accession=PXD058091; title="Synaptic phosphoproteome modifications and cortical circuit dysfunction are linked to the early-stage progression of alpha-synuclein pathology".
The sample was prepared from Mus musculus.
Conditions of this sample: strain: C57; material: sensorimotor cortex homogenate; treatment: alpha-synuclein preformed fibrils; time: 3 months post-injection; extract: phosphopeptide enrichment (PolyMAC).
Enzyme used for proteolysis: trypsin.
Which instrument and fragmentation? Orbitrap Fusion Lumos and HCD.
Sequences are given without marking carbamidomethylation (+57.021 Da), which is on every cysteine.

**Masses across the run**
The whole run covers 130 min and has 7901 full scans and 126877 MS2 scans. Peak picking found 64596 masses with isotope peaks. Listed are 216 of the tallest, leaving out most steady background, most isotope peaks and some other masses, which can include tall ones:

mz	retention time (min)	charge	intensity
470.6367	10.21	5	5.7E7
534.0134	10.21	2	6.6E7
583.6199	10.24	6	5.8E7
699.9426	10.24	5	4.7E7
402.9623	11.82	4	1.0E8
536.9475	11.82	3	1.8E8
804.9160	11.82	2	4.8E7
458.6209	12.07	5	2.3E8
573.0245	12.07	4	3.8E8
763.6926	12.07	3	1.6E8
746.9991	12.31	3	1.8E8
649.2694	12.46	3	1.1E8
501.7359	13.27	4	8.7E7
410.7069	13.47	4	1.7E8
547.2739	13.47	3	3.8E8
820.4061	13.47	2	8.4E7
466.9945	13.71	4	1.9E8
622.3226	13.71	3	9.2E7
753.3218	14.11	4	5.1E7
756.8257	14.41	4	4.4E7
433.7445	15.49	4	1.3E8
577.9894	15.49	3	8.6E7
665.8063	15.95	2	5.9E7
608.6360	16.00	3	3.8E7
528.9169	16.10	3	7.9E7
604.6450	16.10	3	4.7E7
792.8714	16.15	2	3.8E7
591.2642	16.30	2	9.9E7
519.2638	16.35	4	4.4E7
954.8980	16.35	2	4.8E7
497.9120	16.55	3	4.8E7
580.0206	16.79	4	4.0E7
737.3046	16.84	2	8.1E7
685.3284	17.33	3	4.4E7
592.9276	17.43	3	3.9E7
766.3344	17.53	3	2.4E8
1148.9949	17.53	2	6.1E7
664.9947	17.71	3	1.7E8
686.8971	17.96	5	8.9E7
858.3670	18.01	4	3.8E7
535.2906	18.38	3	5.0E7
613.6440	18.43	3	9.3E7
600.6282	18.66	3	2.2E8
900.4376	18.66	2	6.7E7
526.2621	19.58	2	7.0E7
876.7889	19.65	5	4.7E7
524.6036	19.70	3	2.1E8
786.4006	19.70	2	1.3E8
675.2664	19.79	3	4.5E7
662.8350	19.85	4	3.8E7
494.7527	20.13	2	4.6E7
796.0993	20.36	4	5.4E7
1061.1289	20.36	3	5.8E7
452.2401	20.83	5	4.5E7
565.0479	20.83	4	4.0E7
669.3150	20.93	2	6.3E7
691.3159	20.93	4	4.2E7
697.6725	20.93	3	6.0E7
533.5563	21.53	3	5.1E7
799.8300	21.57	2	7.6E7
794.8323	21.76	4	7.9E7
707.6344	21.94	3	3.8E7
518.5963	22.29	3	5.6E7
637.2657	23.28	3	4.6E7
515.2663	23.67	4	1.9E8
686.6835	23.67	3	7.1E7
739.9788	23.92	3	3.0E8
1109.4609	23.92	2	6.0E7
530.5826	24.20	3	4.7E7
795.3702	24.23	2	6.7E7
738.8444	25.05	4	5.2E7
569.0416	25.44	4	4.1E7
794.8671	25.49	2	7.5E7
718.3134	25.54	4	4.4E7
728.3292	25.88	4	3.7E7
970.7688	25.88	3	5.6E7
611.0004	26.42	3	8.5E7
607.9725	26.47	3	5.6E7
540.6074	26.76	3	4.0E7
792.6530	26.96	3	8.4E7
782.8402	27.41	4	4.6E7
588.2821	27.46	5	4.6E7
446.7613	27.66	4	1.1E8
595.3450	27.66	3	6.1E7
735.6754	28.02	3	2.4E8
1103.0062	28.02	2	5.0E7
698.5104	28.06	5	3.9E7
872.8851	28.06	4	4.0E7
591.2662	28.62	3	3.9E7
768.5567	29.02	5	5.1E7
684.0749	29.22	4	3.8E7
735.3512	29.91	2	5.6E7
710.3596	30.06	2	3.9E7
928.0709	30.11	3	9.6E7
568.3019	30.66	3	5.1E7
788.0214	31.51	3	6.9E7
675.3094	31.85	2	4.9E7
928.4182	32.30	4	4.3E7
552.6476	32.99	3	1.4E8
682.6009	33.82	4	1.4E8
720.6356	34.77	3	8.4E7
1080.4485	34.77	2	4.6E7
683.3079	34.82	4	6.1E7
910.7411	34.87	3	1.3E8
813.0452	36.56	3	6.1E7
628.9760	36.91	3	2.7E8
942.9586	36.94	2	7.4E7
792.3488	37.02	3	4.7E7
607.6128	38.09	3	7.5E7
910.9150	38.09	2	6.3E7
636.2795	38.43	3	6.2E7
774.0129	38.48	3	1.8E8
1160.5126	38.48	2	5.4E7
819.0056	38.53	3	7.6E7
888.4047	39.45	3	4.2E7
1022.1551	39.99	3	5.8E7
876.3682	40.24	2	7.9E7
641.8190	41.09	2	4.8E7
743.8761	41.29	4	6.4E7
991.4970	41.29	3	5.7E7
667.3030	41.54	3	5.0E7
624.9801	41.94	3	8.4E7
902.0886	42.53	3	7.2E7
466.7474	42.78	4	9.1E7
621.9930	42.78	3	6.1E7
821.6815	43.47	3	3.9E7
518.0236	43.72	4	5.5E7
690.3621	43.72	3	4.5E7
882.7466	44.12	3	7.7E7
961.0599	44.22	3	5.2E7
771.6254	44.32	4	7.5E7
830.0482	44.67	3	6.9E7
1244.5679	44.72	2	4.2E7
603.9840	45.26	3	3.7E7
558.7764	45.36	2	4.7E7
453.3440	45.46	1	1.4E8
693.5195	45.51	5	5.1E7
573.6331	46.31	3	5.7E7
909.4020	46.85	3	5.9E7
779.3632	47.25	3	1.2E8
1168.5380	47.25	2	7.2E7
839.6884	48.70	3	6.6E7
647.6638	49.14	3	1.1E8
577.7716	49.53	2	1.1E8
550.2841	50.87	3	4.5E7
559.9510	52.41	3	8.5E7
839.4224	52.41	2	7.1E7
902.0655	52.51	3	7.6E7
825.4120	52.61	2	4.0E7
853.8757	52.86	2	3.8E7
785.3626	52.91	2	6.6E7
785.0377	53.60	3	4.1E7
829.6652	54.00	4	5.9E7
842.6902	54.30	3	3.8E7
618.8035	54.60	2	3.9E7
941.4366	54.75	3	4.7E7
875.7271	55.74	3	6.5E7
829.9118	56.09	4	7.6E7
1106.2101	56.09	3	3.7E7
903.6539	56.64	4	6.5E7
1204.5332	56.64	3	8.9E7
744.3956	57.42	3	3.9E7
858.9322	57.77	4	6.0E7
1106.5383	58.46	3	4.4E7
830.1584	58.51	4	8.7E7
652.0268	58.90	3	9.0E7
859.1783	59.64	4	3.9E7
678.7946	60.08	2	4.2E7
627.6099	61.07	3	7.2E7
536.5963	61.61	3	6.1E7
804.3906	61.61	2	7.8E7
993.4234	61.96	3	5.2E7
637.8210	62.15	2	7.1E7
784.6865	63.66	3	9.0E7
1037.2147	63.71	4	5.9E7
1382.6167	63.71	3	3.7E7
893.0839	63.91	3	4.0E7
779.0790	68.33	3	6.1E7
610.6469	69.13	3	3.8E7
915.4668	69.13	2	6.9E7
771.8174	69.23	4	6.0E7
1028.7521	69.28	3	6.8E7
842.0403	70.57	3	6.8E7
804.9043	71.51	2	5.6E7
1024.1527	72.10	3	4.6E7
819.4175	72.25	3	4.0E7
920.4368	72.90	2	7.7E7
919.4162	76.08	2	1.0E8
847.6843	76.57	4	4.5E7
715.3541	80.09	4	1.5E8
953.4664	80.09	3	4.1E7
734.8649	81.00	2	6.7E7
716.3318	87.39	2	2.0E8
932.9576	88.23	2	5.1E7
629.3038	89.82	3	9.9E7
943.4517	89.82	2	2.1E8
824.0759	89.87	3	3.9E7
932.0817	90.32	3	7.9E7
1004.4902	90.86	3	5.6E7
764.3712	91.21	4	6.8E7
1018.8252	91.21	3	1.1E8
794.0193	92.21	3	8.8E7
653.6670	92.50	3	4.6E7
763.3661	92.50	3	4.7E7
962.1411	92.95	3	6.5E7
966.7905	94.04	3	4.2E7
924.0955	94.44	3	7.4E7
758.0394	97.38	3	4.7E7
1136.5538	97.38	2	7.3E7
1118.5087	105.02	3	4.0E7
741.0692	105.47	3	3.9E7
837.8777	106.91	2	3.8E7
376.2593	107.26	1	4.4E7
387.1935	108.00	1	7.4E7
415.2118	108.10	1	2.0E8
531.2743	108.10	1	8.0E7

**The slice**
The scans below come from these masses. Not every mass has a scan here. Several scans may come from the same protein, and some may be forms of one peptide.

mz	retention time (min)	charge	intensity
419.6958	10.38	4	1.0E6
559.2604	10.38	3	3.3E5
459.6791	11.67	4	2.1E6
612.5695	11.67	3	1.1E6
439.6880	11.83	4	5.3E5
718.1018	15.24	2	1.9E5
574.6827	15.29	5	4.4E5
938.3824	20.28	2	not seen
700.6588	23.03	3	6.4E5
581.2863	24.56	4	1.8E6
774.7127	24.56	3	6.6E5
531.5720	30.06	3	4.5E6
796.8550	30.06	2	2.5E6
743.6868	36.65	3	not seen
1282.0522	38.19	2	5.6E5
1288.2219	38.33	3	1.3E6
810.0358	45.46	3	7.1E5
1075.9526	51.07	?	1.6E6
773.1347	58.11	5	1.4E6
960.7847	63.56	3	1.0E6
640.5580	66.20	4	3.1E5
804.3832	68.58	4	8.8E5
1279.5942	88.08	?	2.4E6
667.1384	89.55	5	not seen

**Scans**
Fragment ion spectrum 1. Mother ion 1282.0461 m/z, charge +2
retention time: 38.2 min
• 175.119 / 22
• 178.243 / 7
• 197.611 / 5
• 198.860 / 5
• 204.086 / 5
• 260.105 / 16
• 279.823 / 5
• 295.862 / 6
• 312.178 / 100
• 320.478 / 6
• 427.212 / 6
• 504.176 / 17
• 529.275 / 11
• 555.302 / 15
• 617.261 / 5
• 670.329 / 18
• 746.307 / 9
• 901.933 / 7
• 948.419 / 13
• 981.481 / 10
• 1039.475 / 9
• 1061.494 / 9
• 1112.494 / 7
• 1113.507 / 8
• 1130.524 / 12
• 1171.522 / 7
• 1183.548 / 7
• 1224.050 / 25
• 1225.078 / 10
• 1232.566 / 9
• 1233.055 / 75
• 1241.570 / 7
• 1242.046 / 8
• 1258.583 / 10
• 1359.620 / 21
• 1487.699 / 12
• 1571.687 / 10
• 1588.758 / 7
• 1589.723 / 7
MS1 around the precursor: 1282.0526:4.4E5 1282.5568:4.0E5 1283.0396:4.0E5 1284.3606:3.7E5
Identified fragments: 175.119 -> y1, 260.105 -> b2, 312.178 -> y2, 427.212 -> y3, 504.176 -> b4, 555.302 -> y4, 617.261 -> b5, 670.329 -> y5, 746.307 -> b6, 948.419 -> y7, 981.481 -> y16-H3PO4^2+, 1061.494 -> y8, 1130.524 -> y9-H2O, 1233.055 -> precursor-H3PO4^2+, 1258.583 -> y10-H2O, 1359.620 -> y11-H2O, 1588.758 -> y13-H3PO4
Match: MQEDIEMT[Phospho]KTQSIYDDKN[Deamidated]HR [fairly high]
Protein: Excitatory amino acid transporter 2 (Slc1a2, P43006)

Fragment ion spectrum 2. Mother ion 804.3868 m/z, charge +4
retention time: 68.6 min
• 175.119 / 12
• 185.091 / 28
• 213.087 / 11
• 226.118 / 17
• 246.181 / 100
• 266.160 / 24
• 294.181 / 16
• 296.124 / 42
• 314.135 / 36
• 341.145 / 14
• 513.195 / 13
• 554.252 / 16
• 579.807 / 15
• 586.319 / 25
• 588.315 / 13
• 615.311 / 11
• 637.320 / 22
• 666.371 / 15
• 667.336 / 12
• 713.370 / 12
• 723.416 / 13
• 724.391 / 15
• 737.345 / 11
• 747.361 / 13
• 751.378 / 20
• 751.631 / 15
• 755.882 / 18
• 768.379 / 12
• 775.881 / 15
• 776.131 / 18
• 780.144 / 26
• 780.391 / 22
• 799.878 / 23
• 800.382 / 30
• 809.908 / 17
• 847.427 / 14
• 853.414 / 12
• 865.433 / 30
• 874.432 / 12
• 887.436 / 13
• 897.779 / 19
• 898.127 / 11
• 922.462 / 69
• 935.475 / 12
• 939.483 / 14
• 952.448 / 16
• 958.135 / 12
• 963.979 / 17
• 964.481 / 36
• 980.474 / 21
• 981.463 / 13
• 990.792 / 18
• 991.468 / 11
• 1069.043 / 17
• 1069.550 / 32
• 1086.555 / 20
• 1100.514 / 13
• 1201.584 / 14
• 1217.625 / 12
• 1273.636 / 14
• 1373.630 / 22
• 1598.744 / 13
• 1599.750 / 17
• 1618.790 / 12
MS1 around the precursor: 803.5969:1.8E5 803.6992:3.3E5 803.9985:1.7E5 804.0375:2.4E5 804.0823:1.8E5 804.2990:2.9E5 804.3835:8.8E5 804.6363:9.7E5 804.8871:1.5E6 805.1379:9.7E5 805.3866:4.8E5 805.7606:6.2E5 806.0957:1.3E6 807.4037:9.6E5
Identified fragments: 185.091 -> a2, 213.087 -> b2, 226.118 -> internal-PQ, 246.181 -> y2, 266.160 -> internal-HK, 296.124 -> b3-H2O, 314.135 -> b3, 341.145 -> internal-PAGD, 513.195 -> internal-PQGDD, 554.252 -> internal-CQHK, 586.319 -> y6, 615.311 -> y17^3+, 637.320 -> b11-H3PO4^2+, 666.371 -> y12^2+, 799.878 -> precursor-H2O^4+, 809.908 -> y15^2+, 922.462 -> y17^2+, 963.979 -> y18-H3PO4^2+, 964.481 -> y18-H3PO4^2+ M+1, 1069.043 -> y20-H3PO4^2+, 1069.550 -> y20-H3PO4^2+ M+1, 1273.636 -> b11-H3PO4
Match: DPTLCQHKPLT[Phospho]PQGDDFSELRIPAGDVK [fairly high]
Protein: Ubiquitin carboxyl-terminal hydrolase 32 (Usp32, F8VPZ3)

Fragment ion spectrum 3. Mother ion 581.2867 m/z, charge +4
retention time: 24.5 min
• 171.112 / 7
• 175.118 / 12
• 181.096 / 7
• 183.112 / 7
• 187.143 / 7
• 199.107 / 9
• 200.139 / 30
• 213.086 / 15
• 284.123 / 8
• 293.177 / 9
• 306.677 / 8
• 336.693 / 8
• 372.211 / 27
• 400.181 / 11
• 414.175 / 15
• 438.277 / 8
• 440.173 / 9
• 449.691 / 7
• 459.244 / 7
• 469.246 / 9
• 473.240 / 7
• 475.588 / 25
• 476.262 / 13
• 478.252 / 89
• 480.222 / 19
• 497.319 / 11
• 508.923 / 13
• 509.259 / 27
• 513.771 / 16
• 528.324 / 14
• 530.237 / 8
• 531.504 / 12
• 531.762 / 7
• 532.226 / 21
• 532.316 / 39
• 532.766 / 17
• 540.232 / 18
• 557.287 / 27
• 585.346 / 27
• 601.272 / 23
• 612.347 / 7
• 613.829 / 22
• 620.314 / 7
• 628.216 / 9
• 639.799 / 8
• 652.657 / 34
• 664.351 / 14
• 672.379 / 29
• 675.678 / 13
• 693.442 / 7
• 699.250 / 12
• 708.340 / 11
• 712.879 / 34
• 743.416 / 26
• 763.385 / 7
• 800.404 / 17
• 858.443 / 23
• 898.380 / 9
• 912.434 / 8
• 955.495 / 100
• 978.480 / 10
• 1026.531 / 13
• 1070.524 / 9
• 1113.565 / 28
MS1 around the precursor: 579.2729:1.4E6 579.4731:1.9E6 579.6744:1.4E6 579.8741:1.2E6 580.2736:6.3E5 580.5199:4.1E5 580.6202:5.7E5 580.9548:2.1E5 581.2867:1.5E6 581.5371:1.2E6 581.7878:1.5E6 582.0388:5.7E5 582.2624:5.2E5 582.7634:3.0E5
Identified fragments: 171.112 -> internal-PT-CO, 175.118 -> y1, 181.096 -> internal-PT-H2O, 183.112 -> b2-NH3, 199.107 -> internal-PT, 200.139 -> b2, 213.086 -> internal-PD, 284.123 -> internal-APD, 293.177 -> y5^2+, 336.693 -> y6^2+, 372.211 -> y7^2+, 414.175 -> b7^2+, 449.691 -> b8^2+, 469.246 -> y9-H2O^2+, 475.588 -> y14^3+, 478.252 -> y9^2+, 513.771 -> y10^2+, 528.324 -> y4, 531.504 -> y20^4+, 540.232 -> b10-NH3^2+, 557.287 -> y11^2+, 585.346 -> y5, 613.829 -> y12^2+, 620.314 -> y18^3+, 628.216 -> internal-PS[Phospho]PEH, 639.799 -> b12-H2O^2+, 664.351 -> y13^2+, 672.379 -> y6, 699.250 -> internal-PS[Phospho]PEHA, 708.340 -> y20^3+, 712.879 -> y14^2+, 743.416 -> y7, 800.404 -> b8-H3PO4, 858.443 -> y8, 898.380 -> b8, 955.495 -> y9, 1026.531 -> y10, 1113.565 -> y11
Match: AKPS[Phospho]PEHAPTISAPDASGPQKR [high]
Protein: Peroxisomal biogenesis factor 19 (Pex19, Q8VCI5)

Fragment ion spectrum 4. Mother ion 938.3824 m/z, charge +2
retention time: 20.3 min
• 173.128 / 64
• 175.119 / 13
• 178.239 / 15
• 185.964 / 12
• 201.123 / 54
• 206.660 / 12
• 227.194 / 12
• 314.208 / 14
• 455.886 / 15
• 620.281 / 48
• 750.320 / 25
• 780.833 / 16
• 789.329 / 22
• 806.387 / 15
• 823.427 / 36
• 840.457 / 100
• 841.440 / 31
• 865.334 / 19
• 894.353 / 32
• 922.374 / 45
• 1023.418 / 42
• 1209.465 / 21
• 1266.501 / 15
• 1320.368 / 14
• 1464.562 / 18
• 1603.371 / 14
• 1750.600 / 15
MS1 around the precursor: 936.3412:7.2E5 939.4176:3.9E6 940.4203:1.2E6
Identified fragments: 173.128 -> a2, 201.123 -> b2, 314.208 -> b3, 750.320 -> y7, 789.329 -> y16-H3PO4^2+, 922.374 -> y9, 1023.418 -> y10, 1209.465 -> y12, 1266.501 -> y13, 1464.562 -> y15-H3PO4
Match: TVLES[Phospho]GGETGDGDNDTTK [fairly high]
Protein: H/ACA ribonucleoprotein complex subunit DKC1 (Dkc1, Q9ESX5)

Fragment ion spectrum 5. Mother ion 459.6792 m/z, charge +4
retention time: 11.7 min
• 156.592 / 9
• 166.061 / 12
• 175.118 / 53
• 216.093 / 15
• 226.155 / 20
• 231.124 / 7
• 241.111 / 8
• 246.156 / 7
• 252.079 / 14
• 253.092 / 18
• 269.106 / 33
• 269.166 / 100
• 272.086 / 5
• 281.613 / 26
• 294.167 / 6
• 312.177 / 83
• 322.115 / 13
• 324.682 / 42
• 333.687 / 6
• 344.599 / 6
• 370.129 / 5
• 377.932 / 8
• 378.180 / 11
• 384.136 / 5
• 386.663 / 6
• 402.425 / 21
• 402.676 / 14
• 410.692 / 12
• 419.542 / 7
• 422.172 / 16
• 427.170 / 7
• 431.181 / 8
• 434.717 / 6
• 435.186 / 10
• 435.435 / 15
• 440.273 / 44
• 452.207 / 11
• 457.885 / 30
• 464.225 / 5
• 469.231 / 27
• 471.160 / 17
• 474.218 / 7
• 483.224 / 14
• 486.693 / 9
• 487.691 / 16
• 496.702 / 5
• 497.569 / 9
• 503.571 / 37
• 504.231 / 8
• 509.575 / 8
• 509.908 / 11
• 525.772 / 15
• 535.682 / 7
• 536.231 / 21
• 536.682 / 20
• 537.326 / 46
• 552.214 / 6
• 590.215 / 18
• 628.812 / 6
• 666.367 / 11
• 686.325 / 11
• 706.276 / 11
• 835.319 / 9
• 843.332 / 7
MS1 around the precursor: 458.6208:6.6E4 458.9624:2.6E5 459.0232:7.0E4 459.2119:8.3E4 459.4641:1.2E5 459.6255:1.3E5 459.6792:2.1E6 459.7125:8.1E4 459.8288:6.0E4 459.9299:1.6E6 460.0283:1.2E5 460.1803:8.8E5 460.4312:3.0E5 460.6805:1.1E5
Identified fragments: 156.592 -> y2^2+, 175.118 -> y1, 226.155 -> internal-PK, 241.111 -> a2, 253.092 -> internal-HD, 269.106 -> b2, 269.166 -> y4^2+, 294.167 -> y2-H2O, 312.177 -> y2, 324.682 -> y5-H2O^2+, 333.687 -> y5^2+, 344.599 -> b5^2+, 384.136 -> b3, 434.717 -> y7^2+, 435.186 -> precursor-H3PO4^4+, 435.435 -> precursor-H3PO4^4+ M+1, 440.273 -> y3, 469.231 -> y8-H3PO4^2+, 525.772 -> y9-H3PO4^2+, 536.682 -> b9-H3PO4^2+, 537.326 -> y4, 590.215 -> b5-H3PO4, 666.367 -> y5
Match: MHDS[Phospho]HLS[Phospho]SDEPKHR [fairly high]; or MHDS[Phospho]HLSS[Phospho]DEPKHR [very low]
Positional isomers that this scan does not fully resolve.
Protein: Excitatory amino acid transporter 2 (Slc1a2, P43006)

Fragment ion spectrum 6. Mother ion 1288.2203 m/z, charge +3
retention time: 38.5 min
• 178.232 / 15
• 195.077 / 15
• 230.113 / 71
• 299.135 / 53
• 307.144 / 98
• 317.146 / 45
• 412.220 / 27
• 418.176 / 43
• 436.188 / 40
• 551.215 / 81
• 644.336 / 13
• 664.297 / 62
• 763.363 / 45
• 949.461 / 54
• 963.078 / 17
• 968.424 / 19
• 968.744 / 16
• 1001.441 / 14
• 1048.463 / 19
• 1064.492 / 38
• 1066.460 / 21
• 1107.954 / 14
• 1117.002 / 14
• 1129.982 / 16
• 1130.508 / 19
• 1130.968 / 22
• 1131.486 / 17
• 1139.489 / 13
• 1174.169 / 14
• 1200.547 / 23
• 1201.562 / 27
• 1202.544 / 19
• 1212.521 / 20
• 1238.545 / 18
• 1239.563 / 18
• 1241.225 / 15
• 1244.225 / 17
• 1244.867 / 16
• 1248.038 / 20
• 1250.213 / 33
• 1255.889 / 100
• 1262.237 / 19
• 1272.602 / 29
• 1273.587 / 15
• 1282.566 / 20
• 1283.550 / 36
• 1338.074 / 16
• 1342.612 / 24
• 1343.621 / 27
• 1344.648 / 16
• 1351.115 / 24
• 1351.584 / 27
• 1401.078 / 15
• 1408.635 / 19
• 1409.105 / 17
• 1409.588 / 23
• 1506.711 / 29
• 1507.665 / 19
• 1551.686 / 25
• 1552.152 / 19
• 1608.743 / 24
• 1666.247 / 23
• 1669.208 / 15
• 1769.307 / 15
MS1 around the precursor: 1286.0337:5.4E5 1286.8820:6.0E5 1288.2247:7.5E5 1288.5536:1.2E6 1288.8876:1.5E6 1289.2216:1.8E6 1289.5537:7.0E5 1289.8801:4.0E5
Identified fragments: 230.113 -> b2, 299.135 -> b3-H2O, 307.144 -> y2, 317.146 -> b3, 412.220 -> b4-H2O, 418.176 -> y3-H2O, 436.188 -> y3, 551.215 -> y4, 664.297 -> y5, 763.363 -> y6, 949.461 -> y8, 1048.463 -> b9-NH3, 1064.492 -> y9, 1129.982 -> b19-H2O^2+, 1201.562 -> y10, 1202.544 -> b10, 1272.602 -> y11, 1343.621 -> y12
Match: TQSIYDDKNHRESNSNQCVY[Phospho]AAHN[Deamidated]SVVIDECK [medium]; or TQSIYDDKNHRESNS[Phospho]NQCVYAAHNSVVIDECK selected as M+1 [very low]; or TQSIYDDKNHRES[Phospho]NSNQCVYAAHNSVVIDECK selected as M+1 [very low]
Protein: Excitatory amino acid transporter 2 (Slc1a2, P43006)

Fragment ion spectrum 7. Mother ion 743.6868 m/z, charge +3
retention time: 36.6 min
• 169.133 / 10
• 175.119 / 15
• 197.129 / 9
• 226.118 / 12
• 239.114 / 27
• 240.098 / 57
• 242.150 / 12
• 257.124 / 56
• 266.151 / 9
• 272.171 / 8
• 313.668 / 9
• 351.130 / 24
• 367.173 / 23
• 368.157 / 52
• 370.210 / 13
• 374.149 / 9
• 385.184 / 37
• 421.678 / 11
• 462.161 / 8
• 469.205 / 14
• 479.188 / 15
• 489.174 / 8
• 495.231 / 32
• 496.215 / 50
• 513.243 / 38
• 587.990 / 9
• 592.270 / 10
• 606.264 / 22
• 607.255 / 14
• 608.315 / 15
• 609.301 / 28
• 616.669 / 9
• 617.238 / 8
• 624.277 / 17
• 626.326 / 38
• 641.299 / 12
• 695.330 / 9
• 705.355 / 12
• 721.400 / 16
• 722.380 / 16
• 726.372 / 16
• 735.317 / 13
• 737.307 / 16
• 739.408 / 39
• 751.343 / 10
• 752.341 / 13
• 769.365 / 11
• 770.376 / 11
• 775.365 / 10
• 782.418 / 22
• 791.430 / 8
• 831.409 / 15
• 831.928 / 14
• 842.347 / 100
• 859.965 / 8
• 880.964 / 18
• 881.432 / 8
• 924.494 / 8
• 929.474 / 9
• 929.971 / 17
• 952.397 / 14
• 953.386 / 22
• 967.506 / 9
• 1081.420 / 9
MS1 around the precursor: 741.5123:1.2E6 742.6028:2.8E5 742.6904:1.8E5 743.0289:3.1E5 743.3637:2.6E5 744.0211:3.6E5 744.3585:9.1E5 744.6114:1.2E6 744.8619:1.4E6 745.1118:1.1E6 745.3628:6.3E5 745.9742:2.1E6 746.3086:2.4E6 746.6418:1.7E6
Identified fragments: 239.114 -> b2-H2O, 240.098 -> b2-NH3, 257.124 -> b2, 367.173 -> b3-H2O, 368.157 -> b3-NH3, 385.184 -> b3, 495.231 -> b4-H2O, 496.215 -> b4-NH3, 513.243 -> b4, 624.277 -> b5-NH3, 641.299 -> b5, 751.343 -> b6-H2O, 752.341 -> b6-NH3, 769.365 -> b6
Match: QQQQQQQQQQQQEAWLSS [medium]
Protein: GRB10-interacting GYF protein 1 (Gigyf1, Q99MR1), if the peptide is right

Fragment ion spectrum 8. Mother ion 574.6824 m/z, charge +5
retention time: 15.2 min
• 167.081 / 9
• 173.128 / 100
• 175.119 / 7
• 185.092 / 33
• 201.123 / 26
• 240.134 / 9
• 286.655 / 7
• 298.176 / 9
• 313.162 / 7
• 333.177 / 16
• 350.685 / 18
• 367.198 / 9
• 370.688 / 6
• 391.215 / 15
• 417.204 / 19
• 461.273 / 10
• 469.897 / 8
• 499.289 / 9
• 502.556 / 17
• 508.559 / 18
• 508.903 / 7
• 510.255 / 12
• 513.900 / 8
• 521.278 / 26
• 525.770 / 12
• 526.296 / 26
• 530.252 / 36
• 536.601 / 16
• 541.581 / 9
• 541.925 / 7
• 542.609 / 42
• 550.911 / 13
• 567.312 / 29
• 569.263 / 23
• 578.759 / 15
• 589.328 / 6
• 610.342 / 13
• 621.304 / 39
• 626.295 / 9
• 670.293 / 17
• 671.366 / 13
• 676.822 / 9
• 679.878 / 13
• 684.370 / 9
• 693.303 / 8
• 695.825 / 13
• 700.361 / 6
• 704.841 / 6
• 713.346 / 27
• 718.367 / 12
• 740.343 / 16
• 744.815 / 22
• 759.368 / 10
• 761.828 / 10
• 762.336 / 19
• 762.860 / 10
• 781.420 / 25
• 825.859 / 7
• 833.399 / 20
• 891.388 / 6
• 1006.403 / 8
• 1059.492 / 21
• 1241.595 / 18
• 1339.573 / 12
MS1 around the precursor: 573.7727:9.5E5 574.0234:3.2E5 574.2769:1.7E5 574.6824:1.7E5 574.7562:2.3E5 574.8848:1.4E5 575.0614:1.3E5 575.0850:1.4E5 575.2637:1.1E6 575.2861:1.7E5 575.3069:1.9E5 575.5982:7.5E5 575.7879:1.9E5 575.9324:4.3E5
Identified fragments: 313.162 -> b3-H3PO4, 391.215 -> y8^2+, 526.296 -> y11^2+, 550.911 -> b15^3+, 578.759 -> b10-H2O^2+, 610.342 -> y13^2+, 684.370 -> y7, 693.303 -> b13^2+, 761.828 -> b14^2+, 781.420 -> y8, 825.859 -> b15^2+, 1059.492 -> b9
Match: RSS[Phospho]PSNRPPDGPGHQPAAAKPPSPAQGK [medium]; or RS[Phospho]SPSNRPPDGPGHQPAAAKPPSPAQGK [very low]; or RSSPS[Phospho]NRPPDGPGHQPAAAKPPSPAQGK [very low]
Positional isomers that this scan does not fully resolve.
Protein: E3 ubiquitin-protein ligase ZFP91 (Zfp91, Q62511)

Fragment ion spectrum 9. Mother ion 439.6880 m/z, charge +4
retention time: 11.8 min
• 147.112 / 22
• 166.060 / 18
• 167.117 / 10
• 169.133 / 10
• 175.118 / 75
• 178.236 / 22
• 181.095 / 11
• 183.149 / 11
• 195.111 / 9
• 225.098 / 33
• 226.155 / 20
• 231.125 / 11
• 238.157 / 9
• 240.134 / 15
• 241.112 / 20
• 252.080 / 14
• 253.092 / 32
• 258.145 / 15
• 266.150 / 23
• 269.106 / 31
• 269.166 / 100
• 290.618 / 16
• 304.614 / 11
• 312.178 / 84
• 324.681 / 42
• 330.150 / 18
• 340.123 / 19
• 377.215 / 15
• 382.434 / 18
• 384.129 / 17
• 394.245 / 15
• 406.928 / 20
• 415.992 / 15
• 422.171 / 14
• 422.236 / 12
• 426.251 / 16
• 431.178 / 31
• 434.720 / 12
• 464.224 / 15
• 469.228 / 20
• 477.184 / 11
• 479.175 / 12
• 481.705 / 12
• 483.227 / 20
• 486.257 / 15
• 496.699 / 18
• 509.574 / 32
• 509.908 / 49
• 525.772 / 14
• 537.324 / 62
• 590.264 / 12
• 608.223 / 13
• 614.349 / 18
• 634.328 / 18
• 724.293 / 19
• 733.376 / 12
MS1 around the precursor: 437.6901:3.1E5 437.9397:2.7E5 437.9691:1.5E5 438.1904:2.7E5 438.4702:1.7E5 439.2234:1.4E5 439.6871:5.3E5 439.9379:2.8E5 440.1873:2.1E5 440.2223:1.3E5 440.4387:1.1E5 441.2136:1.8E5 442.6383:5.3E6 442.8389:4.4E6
Against scan 5, this peptide measures about 79.96 Da lighter. Shared peaks include that scan's b2, b3, y1, y2, y4, y4^2+ and y7^2+. Shifted by that mass, divided by the ion's charge: scan 5's b5^2+ to 304.614.
Identified fragments: 175.118 -> y1, 225.098 -> internal-SH, 226.155 -> internal-PK, 241.112 -> b6^3+, 253.092 -> internal-HD, 269.106 -> b2, 269.166 -> y4^2+, 304.614 -> b5^2+, 312.178 -> y2, 324.681 -> y5-H2O^2+, 340.123 -> internal-HDS, 384.129 -> b3, 406.928 -> y13^4+, 434.720 -> y7^2+, 469.228 -> y8-H3PO4^2+, 477.184 -> internal-HDSH, 496.699 -> b9-H3PO4^2+, 525.772 -> y9-H3PO4^2+, 537.324 -> y4, 608.223 -> b5
Match: MHDSHLS[Phospho]SDEPKHR [medium]; or MHDSHLSS[Phospho]DEPKHR [very low]
Positional isomers that this scan does not fully resolve.
Protein: Excitatory amino acid transporter 2 (Slc1a2, P43006)

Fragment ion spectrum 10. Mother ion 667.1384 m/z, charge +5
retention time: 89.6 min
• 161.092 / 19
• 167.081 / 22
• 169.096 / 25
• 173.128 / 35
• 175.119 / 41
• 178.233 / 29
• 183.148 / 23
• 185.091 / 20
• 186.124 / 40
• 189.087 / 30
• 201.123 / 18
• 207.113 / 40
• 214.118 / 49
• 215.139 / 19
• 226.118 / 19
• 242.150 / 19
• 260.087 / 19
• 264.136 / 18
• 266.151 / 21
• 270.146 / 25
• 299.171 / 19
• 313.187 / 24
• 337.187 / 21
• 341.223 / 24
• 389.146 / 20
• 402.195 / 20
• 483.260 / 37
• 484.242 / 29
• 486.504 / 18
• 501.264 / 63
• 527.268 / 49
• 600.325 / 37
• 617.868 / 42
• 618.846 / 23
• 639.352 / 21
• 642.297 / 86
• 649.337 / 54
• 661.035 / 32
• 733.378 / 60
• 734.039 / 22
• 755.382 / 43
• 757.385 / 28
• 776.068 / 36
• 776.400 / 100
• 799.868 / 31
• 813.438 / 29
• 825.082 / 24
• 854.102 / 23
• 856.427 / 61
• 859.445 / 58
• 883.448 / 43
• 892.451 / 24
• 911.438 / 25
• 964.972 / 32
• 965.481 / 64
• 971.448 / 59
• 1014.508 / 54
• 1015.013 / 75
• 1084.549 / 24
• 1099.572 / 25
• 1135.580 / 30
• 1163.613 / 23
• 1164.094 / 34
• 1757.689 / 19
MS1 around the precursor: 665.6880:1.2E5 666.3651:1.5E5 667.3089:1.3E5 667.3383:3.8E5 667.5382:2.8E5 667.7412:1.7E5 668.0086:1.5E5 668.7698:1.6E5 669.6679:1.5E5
Identified fragments: 161.092 -> a2, 173.128 -> internal-LS-CO, 175.119 -> y1, 186.124 -> internal-VN-CO, 189.087 -> b2, 201.123 -> internal-LS, 214.118 -> internal-VN, 215.139 -> internal-TI, 242.150 -> internal-AGI, 260.087 -> internal-GDS, 264.136 -> y4^2+, 270.146 -> b3-H2O, 299.171 -> internal-GAGI, 313.187 -> internal-VNV, 402.195 -> b4, 483.260 -> b5-H2O, 484.242 -> b5-NH3, 501.264 -> b5, 527.268 -> y4, 600.325 -> b6, 639.352 -> b7-H2O, 642.297 -> y5, 733.378 -> y19^3+, 755.382 -> y6, 776.068 -> y21^3+, 825.082 -> y22^3+, 854.102 -> y23^3+, 856.427 -> y7, 883.448 -> y15^2+, 892.451 -> y24^3+, 911.438 -> y25^3+, 964.972 -> y16^2+, 965.481 -> y16^2+ M+1, 971.448 -> y8, 1014.508 -> y17^2+, 1015.013 -> y17^2+ M+1, 1084.549 -> y9, 1099.572 -> y19^2+, 1163.613 -> y21^2+
Match: TSVNVVGDSFGAGIVYHLSKSELDTIDSQHR [high]
Protein: Excitatory amino acid transporter 2 (Slc1a2, P43006)

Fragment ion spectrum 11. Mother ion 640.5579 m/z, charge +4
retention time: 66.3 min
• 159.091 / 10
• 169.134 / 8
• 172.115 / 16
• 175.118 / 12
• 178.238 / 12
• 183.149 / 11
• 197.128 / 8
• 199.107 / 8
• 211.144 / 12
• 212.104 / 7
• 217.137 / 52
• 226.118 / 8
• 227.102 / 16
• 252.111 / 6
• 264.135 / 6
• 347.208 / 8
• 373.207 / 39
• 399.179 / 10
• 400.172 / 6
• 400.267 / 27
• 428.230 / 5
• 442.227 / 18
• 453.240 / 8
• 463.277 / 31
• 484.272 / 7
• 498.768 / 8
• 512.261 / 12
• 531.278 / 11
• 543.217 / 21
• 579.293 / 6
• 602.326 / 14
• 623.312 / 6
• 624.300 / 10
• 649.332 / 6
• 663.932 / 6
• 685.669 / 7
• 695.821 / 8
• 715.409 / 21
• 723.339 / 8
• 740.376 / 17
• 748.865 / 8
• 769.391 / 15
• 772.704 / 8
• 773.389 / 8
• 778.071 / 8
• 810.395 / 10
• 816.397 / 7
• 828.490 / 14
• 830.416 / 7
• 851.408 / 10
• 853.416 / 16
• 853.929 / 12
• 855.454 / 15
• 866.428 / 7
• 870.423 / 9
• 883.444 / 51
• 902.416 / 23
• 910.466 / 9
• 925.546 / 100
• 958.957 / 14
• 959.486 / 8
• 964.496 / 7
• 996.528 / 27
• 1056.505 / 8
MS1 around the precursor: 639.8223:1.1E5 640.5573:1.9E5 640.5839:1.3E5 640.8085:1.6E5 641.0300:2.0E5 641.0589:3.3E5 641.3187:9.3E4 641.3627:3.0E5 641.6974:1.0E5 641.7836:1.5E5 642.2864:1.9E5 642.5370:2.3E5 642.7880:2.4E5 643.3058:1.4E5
Identified fragments: 217.137 -> a2, 373.207 -> y3, 399.179 -> internal-FNH, 428.230 -> y8^2+, 512.261 -> internal-LFNH, 531.278 -> y5, 695.821 -> y12^2+, 723.339 -> y20^3+, 816.397 -> y15^2+, 853.416 -> y17-H3PO4^2+, 855.454 -> y8, 902.416 -> y17^2+, 958.957 -> y18^2+, 1056.505 -> b10
Match: MLFNHIGDGALPRS[Phospho]DPNLSAPEK [fairly high]
Protein: Dedicator of cytokinesis protein 4 (Dock4, P59764)

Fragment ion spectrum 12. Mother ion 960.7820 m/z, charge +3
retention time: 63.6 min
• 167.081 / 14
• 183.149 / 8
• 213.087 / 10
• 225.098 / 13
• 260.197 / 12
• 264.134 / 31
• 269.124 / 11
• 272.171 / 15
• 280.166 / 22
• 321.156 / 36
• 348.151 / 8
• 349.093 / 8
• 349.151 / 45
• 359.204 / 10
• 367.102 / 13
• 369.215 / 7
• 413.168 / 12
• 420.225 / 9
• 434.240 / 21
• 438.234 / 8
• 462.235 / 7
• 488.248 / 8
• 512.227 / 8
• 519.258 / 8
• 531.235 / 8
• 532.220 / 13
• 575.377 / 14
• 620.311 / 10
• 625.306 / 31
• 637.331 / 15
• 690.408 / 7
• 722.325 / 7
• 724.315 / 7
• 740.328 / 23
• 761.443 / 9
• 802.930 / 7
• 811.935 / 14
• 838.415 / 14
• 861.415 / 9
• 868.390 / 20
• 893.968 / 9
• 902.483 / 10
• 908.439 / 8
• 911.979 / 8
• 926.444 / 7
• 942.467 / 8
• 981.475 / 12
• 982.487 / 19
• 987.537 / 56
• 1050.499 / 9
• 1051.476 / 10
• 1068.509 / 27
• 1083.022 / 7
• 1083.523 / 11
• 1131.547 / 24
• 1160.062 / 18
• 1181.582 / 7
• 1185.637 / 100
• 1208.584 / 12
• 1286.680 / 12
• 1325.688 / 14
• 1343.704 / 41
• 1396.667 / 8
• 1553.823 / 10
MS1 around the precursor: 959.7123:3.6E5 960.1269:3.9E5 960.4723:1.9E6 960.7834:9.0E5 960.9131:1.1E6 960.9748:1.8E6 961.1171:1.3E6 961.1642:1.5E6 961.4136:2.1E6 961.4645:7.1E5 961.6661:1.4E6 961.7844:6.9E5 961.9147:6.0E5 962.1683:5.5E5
Identified fragments: 838.415 -> y23^3+, 982.487 -> y8, 1083.022 -> y19^2+, 1083.523 -> y19^2+ M+1, 1131.547 -> y20^2+, 1160.062 -> y21^2+, 1208.584 -> y22^2+
Match: ISS[Phospho]PPGPPGDLEDEEGLKHLQQEAEK [low]; or IS[Phospho]SPPGPPGDLEDEEGLKHLQQEAEK [very low]
Positional isomers that this scan does not fully resolve.
Protein: GRB10-interacting GYF protein 1 (Gigyf1, Q99MR1), if the peptide is right

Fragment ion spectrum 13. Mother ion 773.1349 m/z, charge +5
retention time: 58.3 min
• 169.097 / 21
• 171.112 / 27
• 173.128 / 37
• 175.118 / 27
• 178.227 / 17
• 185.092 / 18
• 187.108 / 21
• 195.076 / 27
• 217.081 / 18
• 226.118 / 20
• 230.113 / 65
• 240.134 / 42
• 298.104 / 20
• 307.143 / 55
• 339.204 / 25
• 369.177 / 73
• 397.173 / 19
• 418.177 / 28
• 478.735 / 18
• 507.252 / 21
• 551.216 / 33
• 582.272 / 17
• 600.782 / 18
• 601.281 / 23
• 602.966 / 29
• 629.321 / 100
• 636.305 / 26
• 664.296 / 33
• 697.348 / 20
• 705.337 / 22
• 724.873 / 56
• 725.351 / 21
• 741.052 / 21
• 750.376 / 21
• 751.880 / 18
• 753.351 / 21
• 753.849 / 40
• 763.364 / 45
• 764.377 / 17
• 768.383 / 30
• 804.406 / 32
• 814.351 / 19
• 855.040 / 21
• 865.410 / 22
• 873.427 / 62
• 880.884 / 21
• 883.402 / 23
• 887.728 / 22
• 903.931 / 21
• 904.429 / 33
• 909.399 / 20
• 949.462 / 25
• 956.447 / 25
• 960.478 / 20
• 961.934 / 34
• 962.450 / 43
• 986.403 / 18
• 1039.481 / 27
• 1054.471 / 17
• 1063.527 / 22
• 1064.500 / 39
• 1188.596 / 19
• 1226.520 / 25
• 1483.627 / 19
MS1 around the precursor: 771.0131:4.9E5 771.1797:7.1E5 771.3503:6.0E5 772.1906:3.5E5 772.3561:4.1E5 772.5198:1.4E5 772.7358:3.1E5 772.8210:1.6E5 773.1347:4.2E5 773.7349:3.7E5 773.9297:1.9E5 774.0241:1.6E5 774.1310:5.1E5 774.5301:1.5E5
Identified fragments: 230.113 -> b2, 307.143 -> y2, 418.177 -> y3-H2O, 551.216 -> y4, 600.782 -> y10^2+, 601.281 -> y10^2+ M+1, 636.305 -> y11^2+, 664.296 -> y5, 753.351 -> y13^2+, 763.364 -> y6, 949.462 -> y8
Match: TQS[Phospho]IYDDKNHRESNSNQCVYAAHNSVVIDECK [low]; or TQSIY[Phospho]DDKNHRESNSNQCVYAAHNSVVIDECK [very low]; or TQSIYDDKNHRESNS[Phospho]NQCVYAAHNSVVIDECK [very low]; or TQSIYDDKNHRES[Phospho]NSNQCVYAAHNSVVIDECK [very low]
Positional isomers that this scan does not fully resolve.
Protein: Excitatory amino acid transporter 2 (Slc1a2, P43006), if the peptide is right

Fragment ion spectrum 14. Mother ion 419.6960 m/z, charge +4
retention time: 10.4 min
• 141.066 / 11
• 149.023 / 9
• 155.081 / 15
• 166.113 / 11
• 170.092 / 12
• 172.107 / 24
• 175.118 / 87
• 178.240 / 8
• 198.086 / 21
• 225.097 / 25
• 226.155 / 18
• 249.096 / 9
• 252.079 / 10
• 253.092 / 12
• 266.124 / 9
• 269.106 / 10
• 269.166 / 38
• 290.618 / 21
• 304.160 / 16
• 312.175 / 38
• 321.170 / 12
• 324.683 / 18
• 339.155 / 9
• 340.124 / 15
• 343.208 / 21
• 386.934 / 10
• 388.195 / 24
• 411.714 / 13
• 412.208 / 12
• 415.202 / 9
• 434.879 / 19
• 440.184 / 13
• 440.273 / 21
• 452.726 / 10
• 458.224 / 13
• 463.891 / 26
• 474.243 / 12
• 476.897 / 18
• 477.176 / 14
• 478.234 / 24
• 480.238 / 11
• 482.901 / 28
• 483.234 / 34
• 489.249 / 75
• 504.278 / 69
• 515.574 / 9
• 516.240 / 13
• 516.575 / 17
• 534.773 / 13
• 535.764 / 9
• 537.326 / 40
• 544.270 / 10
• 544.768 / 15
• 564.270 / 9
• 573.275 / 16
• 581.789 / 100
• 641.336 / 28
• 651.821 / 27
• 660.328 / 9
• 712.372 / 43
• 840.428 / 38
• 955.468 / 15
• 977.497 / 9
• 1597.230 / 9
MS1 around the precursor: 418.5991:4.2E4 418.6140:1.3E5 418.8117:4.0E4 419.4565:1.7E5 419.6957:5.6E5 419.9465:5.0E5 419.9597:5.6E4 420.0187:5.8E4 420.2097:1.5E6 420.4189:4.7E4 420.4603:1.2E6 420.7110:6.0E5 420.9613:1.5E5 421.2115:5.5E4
Compared with scan 5, the neutral mass is about 159.93 Da lighter. Shared peaks include that scan's b2, y1, y2, y3, y4 and y4^2+.
Identified fragments: 175.118 -> y1, 269.106 -> b2, 269.166 -> y4^2+, 312.175 -> y2, 324.683 -> y5-H2O^2+, 340.124 -> internal-HDS, 386.934 -> y13^4+, 440.273 -> y3, 478.234 -> y8^2+, 515.574 -> y13^3+, 534.773 -> y9^2+, 537.326 -> y4, 955.468 -> y8
Match: MHDSHLSSDEPKHR [high]
Protein: Excitatory amino acid transporter 2 (Slc1a2, P43006)

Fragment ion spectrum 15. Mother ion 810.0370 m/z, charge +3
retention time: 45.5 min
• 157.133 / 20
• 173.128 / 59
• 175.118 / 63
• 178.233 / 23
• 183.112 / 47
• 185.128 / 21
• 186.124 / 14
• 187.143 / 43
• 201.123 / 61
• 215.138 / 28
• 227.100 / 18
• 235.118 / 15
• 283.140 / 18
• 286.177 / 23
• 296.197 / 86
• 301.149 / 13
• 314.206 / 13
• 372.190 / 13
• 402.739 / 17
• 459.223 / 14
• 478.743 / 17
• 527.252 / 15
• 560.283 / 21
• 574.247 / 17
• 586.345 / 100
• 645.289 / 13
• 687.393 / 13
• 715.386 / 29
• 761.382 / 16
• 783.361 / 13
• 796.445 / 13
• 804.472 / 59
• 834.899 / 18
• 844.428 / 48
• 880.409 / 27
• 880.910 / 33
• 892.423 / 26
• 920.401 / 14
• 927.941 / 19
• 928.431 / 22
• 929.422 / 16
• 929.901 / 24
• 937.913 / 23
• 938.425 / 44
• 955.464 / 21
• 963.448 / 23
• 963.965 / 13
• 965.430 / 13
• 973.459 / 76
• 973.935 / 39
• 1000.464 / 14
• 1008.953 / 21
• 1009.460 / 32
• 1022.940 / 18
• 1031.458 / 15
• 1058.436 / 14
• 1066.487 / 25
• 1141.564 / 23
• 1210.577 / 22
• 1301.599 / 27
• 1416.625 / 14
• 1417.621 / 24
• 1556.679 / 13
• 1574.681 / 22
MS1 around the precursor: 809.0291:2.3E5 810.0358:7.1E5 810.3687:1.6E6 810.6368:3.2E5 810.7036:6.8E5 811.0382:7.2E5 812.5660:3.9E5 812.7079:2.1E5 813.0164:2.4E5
Identified fragments: 157.133 -> internal-LA-CO, 173.128 -> a2, 175.118 -> y1, 183.112 -> b2-H2O, 185.128 -> internal-LA, 186.124 -> internal-GK, 187.143 -> internal-TL-CO, 201.123 -> b2, 215.138 -> internal-TL, 227.100 -> internal-EP, 286.177 -> internal-TLA, 296.197 -> b3-H2O, 301.149 -> internal-N[Deamidated]GK, 314.206 -> b3, 586.345 -> y4, 715.386 -> y5, 844.428 -> y6, 880.409 -> y15-H3PO4^2+, 880.910 -> y15-H3PO4^2+ M+1, 937.913 -> y16-H3PO4^2+, 955.464 -> y7-H2O, 1008.953 -> y18-H3PO4^2+, 1009.460 -> y18-H3PO4^2+ M+1, 1141.564 -> y9-H2O, 1301.599 -> y10-H2O, 1416.625 -> y11-H2O, 1574.681 -> y13-H3PO4
Match: VTLAAN[Deamidated]GKS[Phospho]ADCSVEEEPWKR [low]; or VTLAANGKSADCS[Phospho]VEEEPWKR selected as M+1 [low]
Protein: Excitatory amino acid transporter 2 (Slc1a2, P43006)

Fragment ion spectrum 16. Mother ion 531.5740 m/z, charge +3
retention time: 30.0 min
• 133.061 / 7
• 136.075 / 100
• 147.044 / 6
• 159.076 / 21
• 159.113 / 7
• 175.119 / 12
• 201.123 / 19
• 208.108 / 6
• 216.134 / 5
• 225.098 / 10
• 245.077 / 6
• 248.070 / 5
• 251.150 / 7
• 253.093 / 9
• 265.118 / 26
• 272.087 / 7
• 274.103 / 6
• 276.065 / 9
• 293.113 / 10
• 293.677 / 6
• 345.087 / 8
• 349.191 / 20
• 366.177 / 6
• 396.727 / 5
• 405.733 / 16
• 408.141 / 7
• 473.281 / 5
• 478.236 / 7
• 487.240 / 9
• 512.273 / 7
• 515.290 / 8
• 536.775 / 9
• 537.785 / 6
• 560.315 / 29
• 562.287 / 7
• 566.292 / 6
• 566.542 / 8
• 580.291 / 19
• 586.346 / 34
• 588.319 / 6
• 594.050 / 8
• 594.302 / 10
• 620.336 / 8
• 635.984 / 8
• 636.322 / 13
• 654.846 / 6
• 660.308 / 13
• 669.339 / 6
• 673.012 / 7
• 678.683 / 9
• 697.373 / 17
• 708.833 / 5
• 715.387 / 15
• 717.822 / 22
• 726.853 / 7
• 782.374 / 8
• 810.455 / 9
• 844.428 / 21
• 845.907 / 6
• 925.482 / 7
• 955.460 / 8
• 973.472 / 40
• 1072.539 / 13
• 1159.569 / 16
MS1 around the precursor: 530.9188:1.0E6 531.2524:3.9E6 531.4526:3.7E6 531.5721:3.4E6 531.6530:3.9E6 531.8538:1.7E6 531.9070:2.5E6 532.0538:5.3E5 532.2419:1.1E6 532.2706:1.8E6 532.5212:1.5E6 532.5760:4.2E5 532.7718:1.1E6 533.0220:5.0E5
Identified fragments: 159.076 -> b2, 175.119 -> y1, 274.103 -> b3, 293.677 -> y4^2+, 349.191 -> y5-H2O^2+, 478.236 -> y7-H2O^2+, 487.240 -> y7^2+, 536.775 -> y8^2+, 580.291 -> y9^2+, 586.346 -> y4, 660.308 -> y10^2+, 697.373 -> y5-H2O, 715.387 -> y5, 717.822 -> y11^2+, 844.428 -> y6, 955.460 -> y7-H2O, 973.472 -> y7, 1072.539 -> y8, 1159.569 -> y9
Match: SADCSVEEEPWKR [high]
Protein: Excitatory amino acid transporter 2 (Slc1a2, P43006)

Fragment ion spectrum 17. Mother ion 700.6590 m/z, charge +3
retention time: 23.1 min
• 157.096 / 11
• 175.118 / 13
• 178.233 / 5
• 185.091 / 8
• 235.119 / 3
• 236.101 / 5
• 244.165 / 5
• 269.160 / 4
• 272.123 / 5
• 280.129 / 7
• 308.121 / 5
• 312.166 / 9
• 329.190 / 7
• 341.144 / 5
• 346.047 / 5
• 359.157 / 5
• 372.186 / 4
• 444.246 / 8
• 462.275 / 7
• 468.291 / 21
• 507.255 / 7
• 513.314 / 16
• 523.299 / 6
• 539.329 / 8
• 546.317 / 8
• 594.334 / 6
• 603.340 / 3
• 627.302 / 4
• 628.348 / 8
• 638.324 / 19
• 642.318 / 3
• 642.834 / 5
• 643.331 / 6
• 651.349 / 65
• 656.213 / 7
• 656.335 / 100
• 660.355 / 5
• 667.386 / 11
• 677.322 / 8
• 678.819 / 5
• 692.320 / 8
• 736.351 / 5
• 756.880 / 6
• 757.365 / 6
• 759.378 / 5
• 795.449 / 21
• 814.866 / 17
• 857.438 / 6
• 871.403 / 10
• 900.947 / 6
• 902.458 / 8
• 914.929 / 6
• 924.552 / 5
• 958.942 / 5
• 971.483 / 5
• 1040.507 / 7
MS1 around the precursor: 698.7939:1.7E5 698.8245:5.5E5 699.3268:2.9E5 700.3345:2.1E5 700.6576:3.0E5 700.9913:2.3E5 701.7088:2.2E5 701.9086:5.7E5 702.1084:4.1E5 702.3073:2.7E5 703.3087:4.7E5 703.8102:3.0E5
Identified fragments: 157.096 -> a2, 175.118 -> y1, 185.091 -> b2, 272.123 -> b3, 341.144 -> b4-H2O, 359.157 -> b4, 677.322 -> y7, 678.819 -> y13^2+, 814.866 -> y16^2+, 871.403 -> y17^2+, 902.458 -> y9, 914.929 -> y18^2+, 971.483 -> y10-H3PO4
Match: SPSSLSANVTSS[Phospho]PKGSPSSSR [medium]; or SPSSLSANVTS[Phospho]SPKGSPSSSR [very low]
Positional isomers that this scan does not fully resolve.
Protein: Ubiquitin carboxyl-terminal hydrolase 32 (Usp32, F8VPZ3), if the peptide is right

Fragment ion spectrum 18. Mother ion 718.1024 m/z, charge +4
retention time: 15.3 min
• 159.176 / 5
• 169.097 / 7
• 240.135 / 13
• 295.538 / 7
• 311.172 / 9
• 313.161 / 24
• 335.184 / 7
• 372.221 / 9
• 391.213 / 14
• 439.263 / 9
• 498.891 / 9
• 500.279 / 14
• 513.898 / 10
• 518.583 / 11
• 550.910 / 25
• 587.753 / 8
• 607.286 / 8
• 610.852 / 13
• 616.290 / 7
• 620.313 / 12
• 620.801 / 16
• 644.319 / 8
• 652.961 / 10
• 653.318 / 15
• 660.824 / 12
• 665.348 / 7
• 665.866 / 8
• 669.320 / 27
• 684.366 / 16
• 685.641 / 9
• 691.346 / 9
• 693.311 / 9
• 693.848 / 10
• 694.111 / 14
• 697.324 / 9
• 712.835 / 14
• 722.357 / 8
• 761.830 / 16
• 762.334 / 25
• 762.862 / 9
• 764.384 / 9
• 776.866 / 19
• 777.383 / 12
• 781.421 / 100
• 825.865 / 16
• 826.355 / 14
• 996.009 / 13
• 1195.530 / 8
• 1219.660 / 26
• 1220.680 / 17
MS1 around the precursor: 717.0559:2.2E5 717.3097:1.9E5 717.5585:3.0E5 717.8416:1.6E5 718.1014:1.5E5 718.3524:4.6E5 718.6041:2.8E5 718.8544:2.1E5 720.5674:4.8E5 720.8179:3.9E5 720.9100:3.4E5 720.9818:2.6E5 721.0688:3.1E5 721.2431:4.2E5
Identified fragments: 169.097 -> internal-PA, 240.135 -> internal-PAA, 311.172 -> internal-PAAA, 313.161 -> b3-H3PO4, 391.213 -> y8^2+, 439.263 -> internal-PAAAK, 500.279 -> y5, 550.910 -> b15^3+, 587.753 -> b10^2+, 644.319 -> b13-H3PO4^2+, 665.866 -> y14-NH3^2+, 684.366 -> y7, 712.835 -> b14-H3PO4^2+, 761.830 -> b14^2+, 762.334 -> b14^2+ M+1, 764.384 -> y8-NH3, 776.866 -> b15-H3PO4^2+, 781.421 -> y8, 825.865 -> b15^2+, 996.009 -> b20-H3PO4^2+
Match: RSS[Phospho]PSNRPPDGPGHQPAAAKPPSPAQGK [medium]; or RS[Phospho]SPSNRPPDGPGHQPAAAKPPSPAQGK [very low]
Positional isomers that this scan does not fully resolve.
Protein: E3 ubiquitin-protein ligase ZFP91 (Zfp91, Q62511)

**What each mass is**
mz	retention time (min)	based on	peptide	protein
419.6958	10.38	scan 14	MHDSHLSSDEPKHR	Slc1a2
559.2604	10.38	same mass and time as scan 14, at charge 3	MHDSHLSSDEPKHR	Slc1a2
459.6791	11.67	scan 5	MHDS[Phospho]HLS[Phospho]SDEPKHR (site uncertain)	Slc1a2
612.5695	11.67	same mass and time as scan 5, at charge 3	MHDS[Phospho]HLS[Phospho]SDEPKHR (site uncertain)	Slc1a2
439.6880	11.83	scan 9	MHDSHLS[Phospho]SDEPKHR (site uncertain)	Slc1a2
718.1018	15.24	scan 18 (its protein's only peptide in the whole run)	RSS[Phospho]PSNRPPDGPGHQPAAAKPPSPAQGK (site uncertain)	Zfp91 (rests on one peptide)
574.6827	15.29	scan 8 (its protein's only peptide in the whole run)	RSS[Phospho]PSNRPPDGPGHQPAAAKPPSPAQGK (site uncertain)	Zfp91 (rests on one peptide)
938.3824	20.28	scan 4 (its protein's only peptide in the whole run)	TVLES[Phospho]GGETGDGDNDTTK	Dkc1 (rests on one peptide)
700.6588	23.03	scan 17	SPSSLSANVTSS[Phospho]PKGSPSSSR (uncertain)	Usp32, if the peptide is right
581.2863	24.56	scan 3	AKPS[Phospho]PEHAPTISAPDASGPQKR	Pex19
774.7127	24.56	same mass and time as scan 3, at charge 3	AKPS[Phospho]PEHAPTISAPDASGPQKR	Pex19
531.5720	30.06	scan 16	SADCSVEEEPWKR	Slc1a2
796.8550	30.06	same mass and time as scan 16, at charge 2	SADCSVEEEPWKR	Slc1a2
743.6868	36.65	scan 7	QQQQQQQQQQQQEAWLSS (uncertain)	Gigyf1, if the peptide is right
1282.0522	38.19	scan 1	MQEDIEMT[Phospho]KTQSIYDDKN[Deamidated]HR	Slc1a2
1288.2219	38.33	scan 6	TQSIYDDKNHRESNSNQCVY[Phospho]AAHN[Deamidated]SVVIDECK (modification uncertain)	Slc1a2
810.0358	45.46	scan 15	VTLAAN[Deamidated]GKS[Phospho]ADCSVEEEPWKR (modification uncertain)	Slc1a2
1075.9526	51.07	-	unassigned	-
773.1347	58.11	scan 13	TQS[Phospho]IYDDKNHRESNSNQCVYAAHNSVVIDECK (only a guess)	Slc1a2, if the peptide is right
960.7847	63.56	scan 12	ISS[Phospho]PPGPPGDLEDEEGLKHLQQEAEK (only a guess)	Gigyf1, if the peptide is right
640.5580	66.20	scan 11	MLFNHIGDGALPRS[Phospho]DPNLSAPEK	Dock4
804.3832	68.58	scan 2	DPTLCQHKPLT[Phospho]PQGDDFSELRIPAGDVK	Usp32
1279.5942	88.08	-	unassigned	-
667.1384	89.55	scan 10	TSVNVVGDSFGAGIVYHLSKSELDTIDSQHR	Slc1a2

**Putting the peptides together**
- Scans 1, 5, 6, 9, 10, 14, 15 and 16: 6 peptides of Excitatory amino acid transporter 2 (Slc1a2, P43006). These scans cover residues 18-31 and 478-570 of its 572 residues. Scan 13 may belong here too.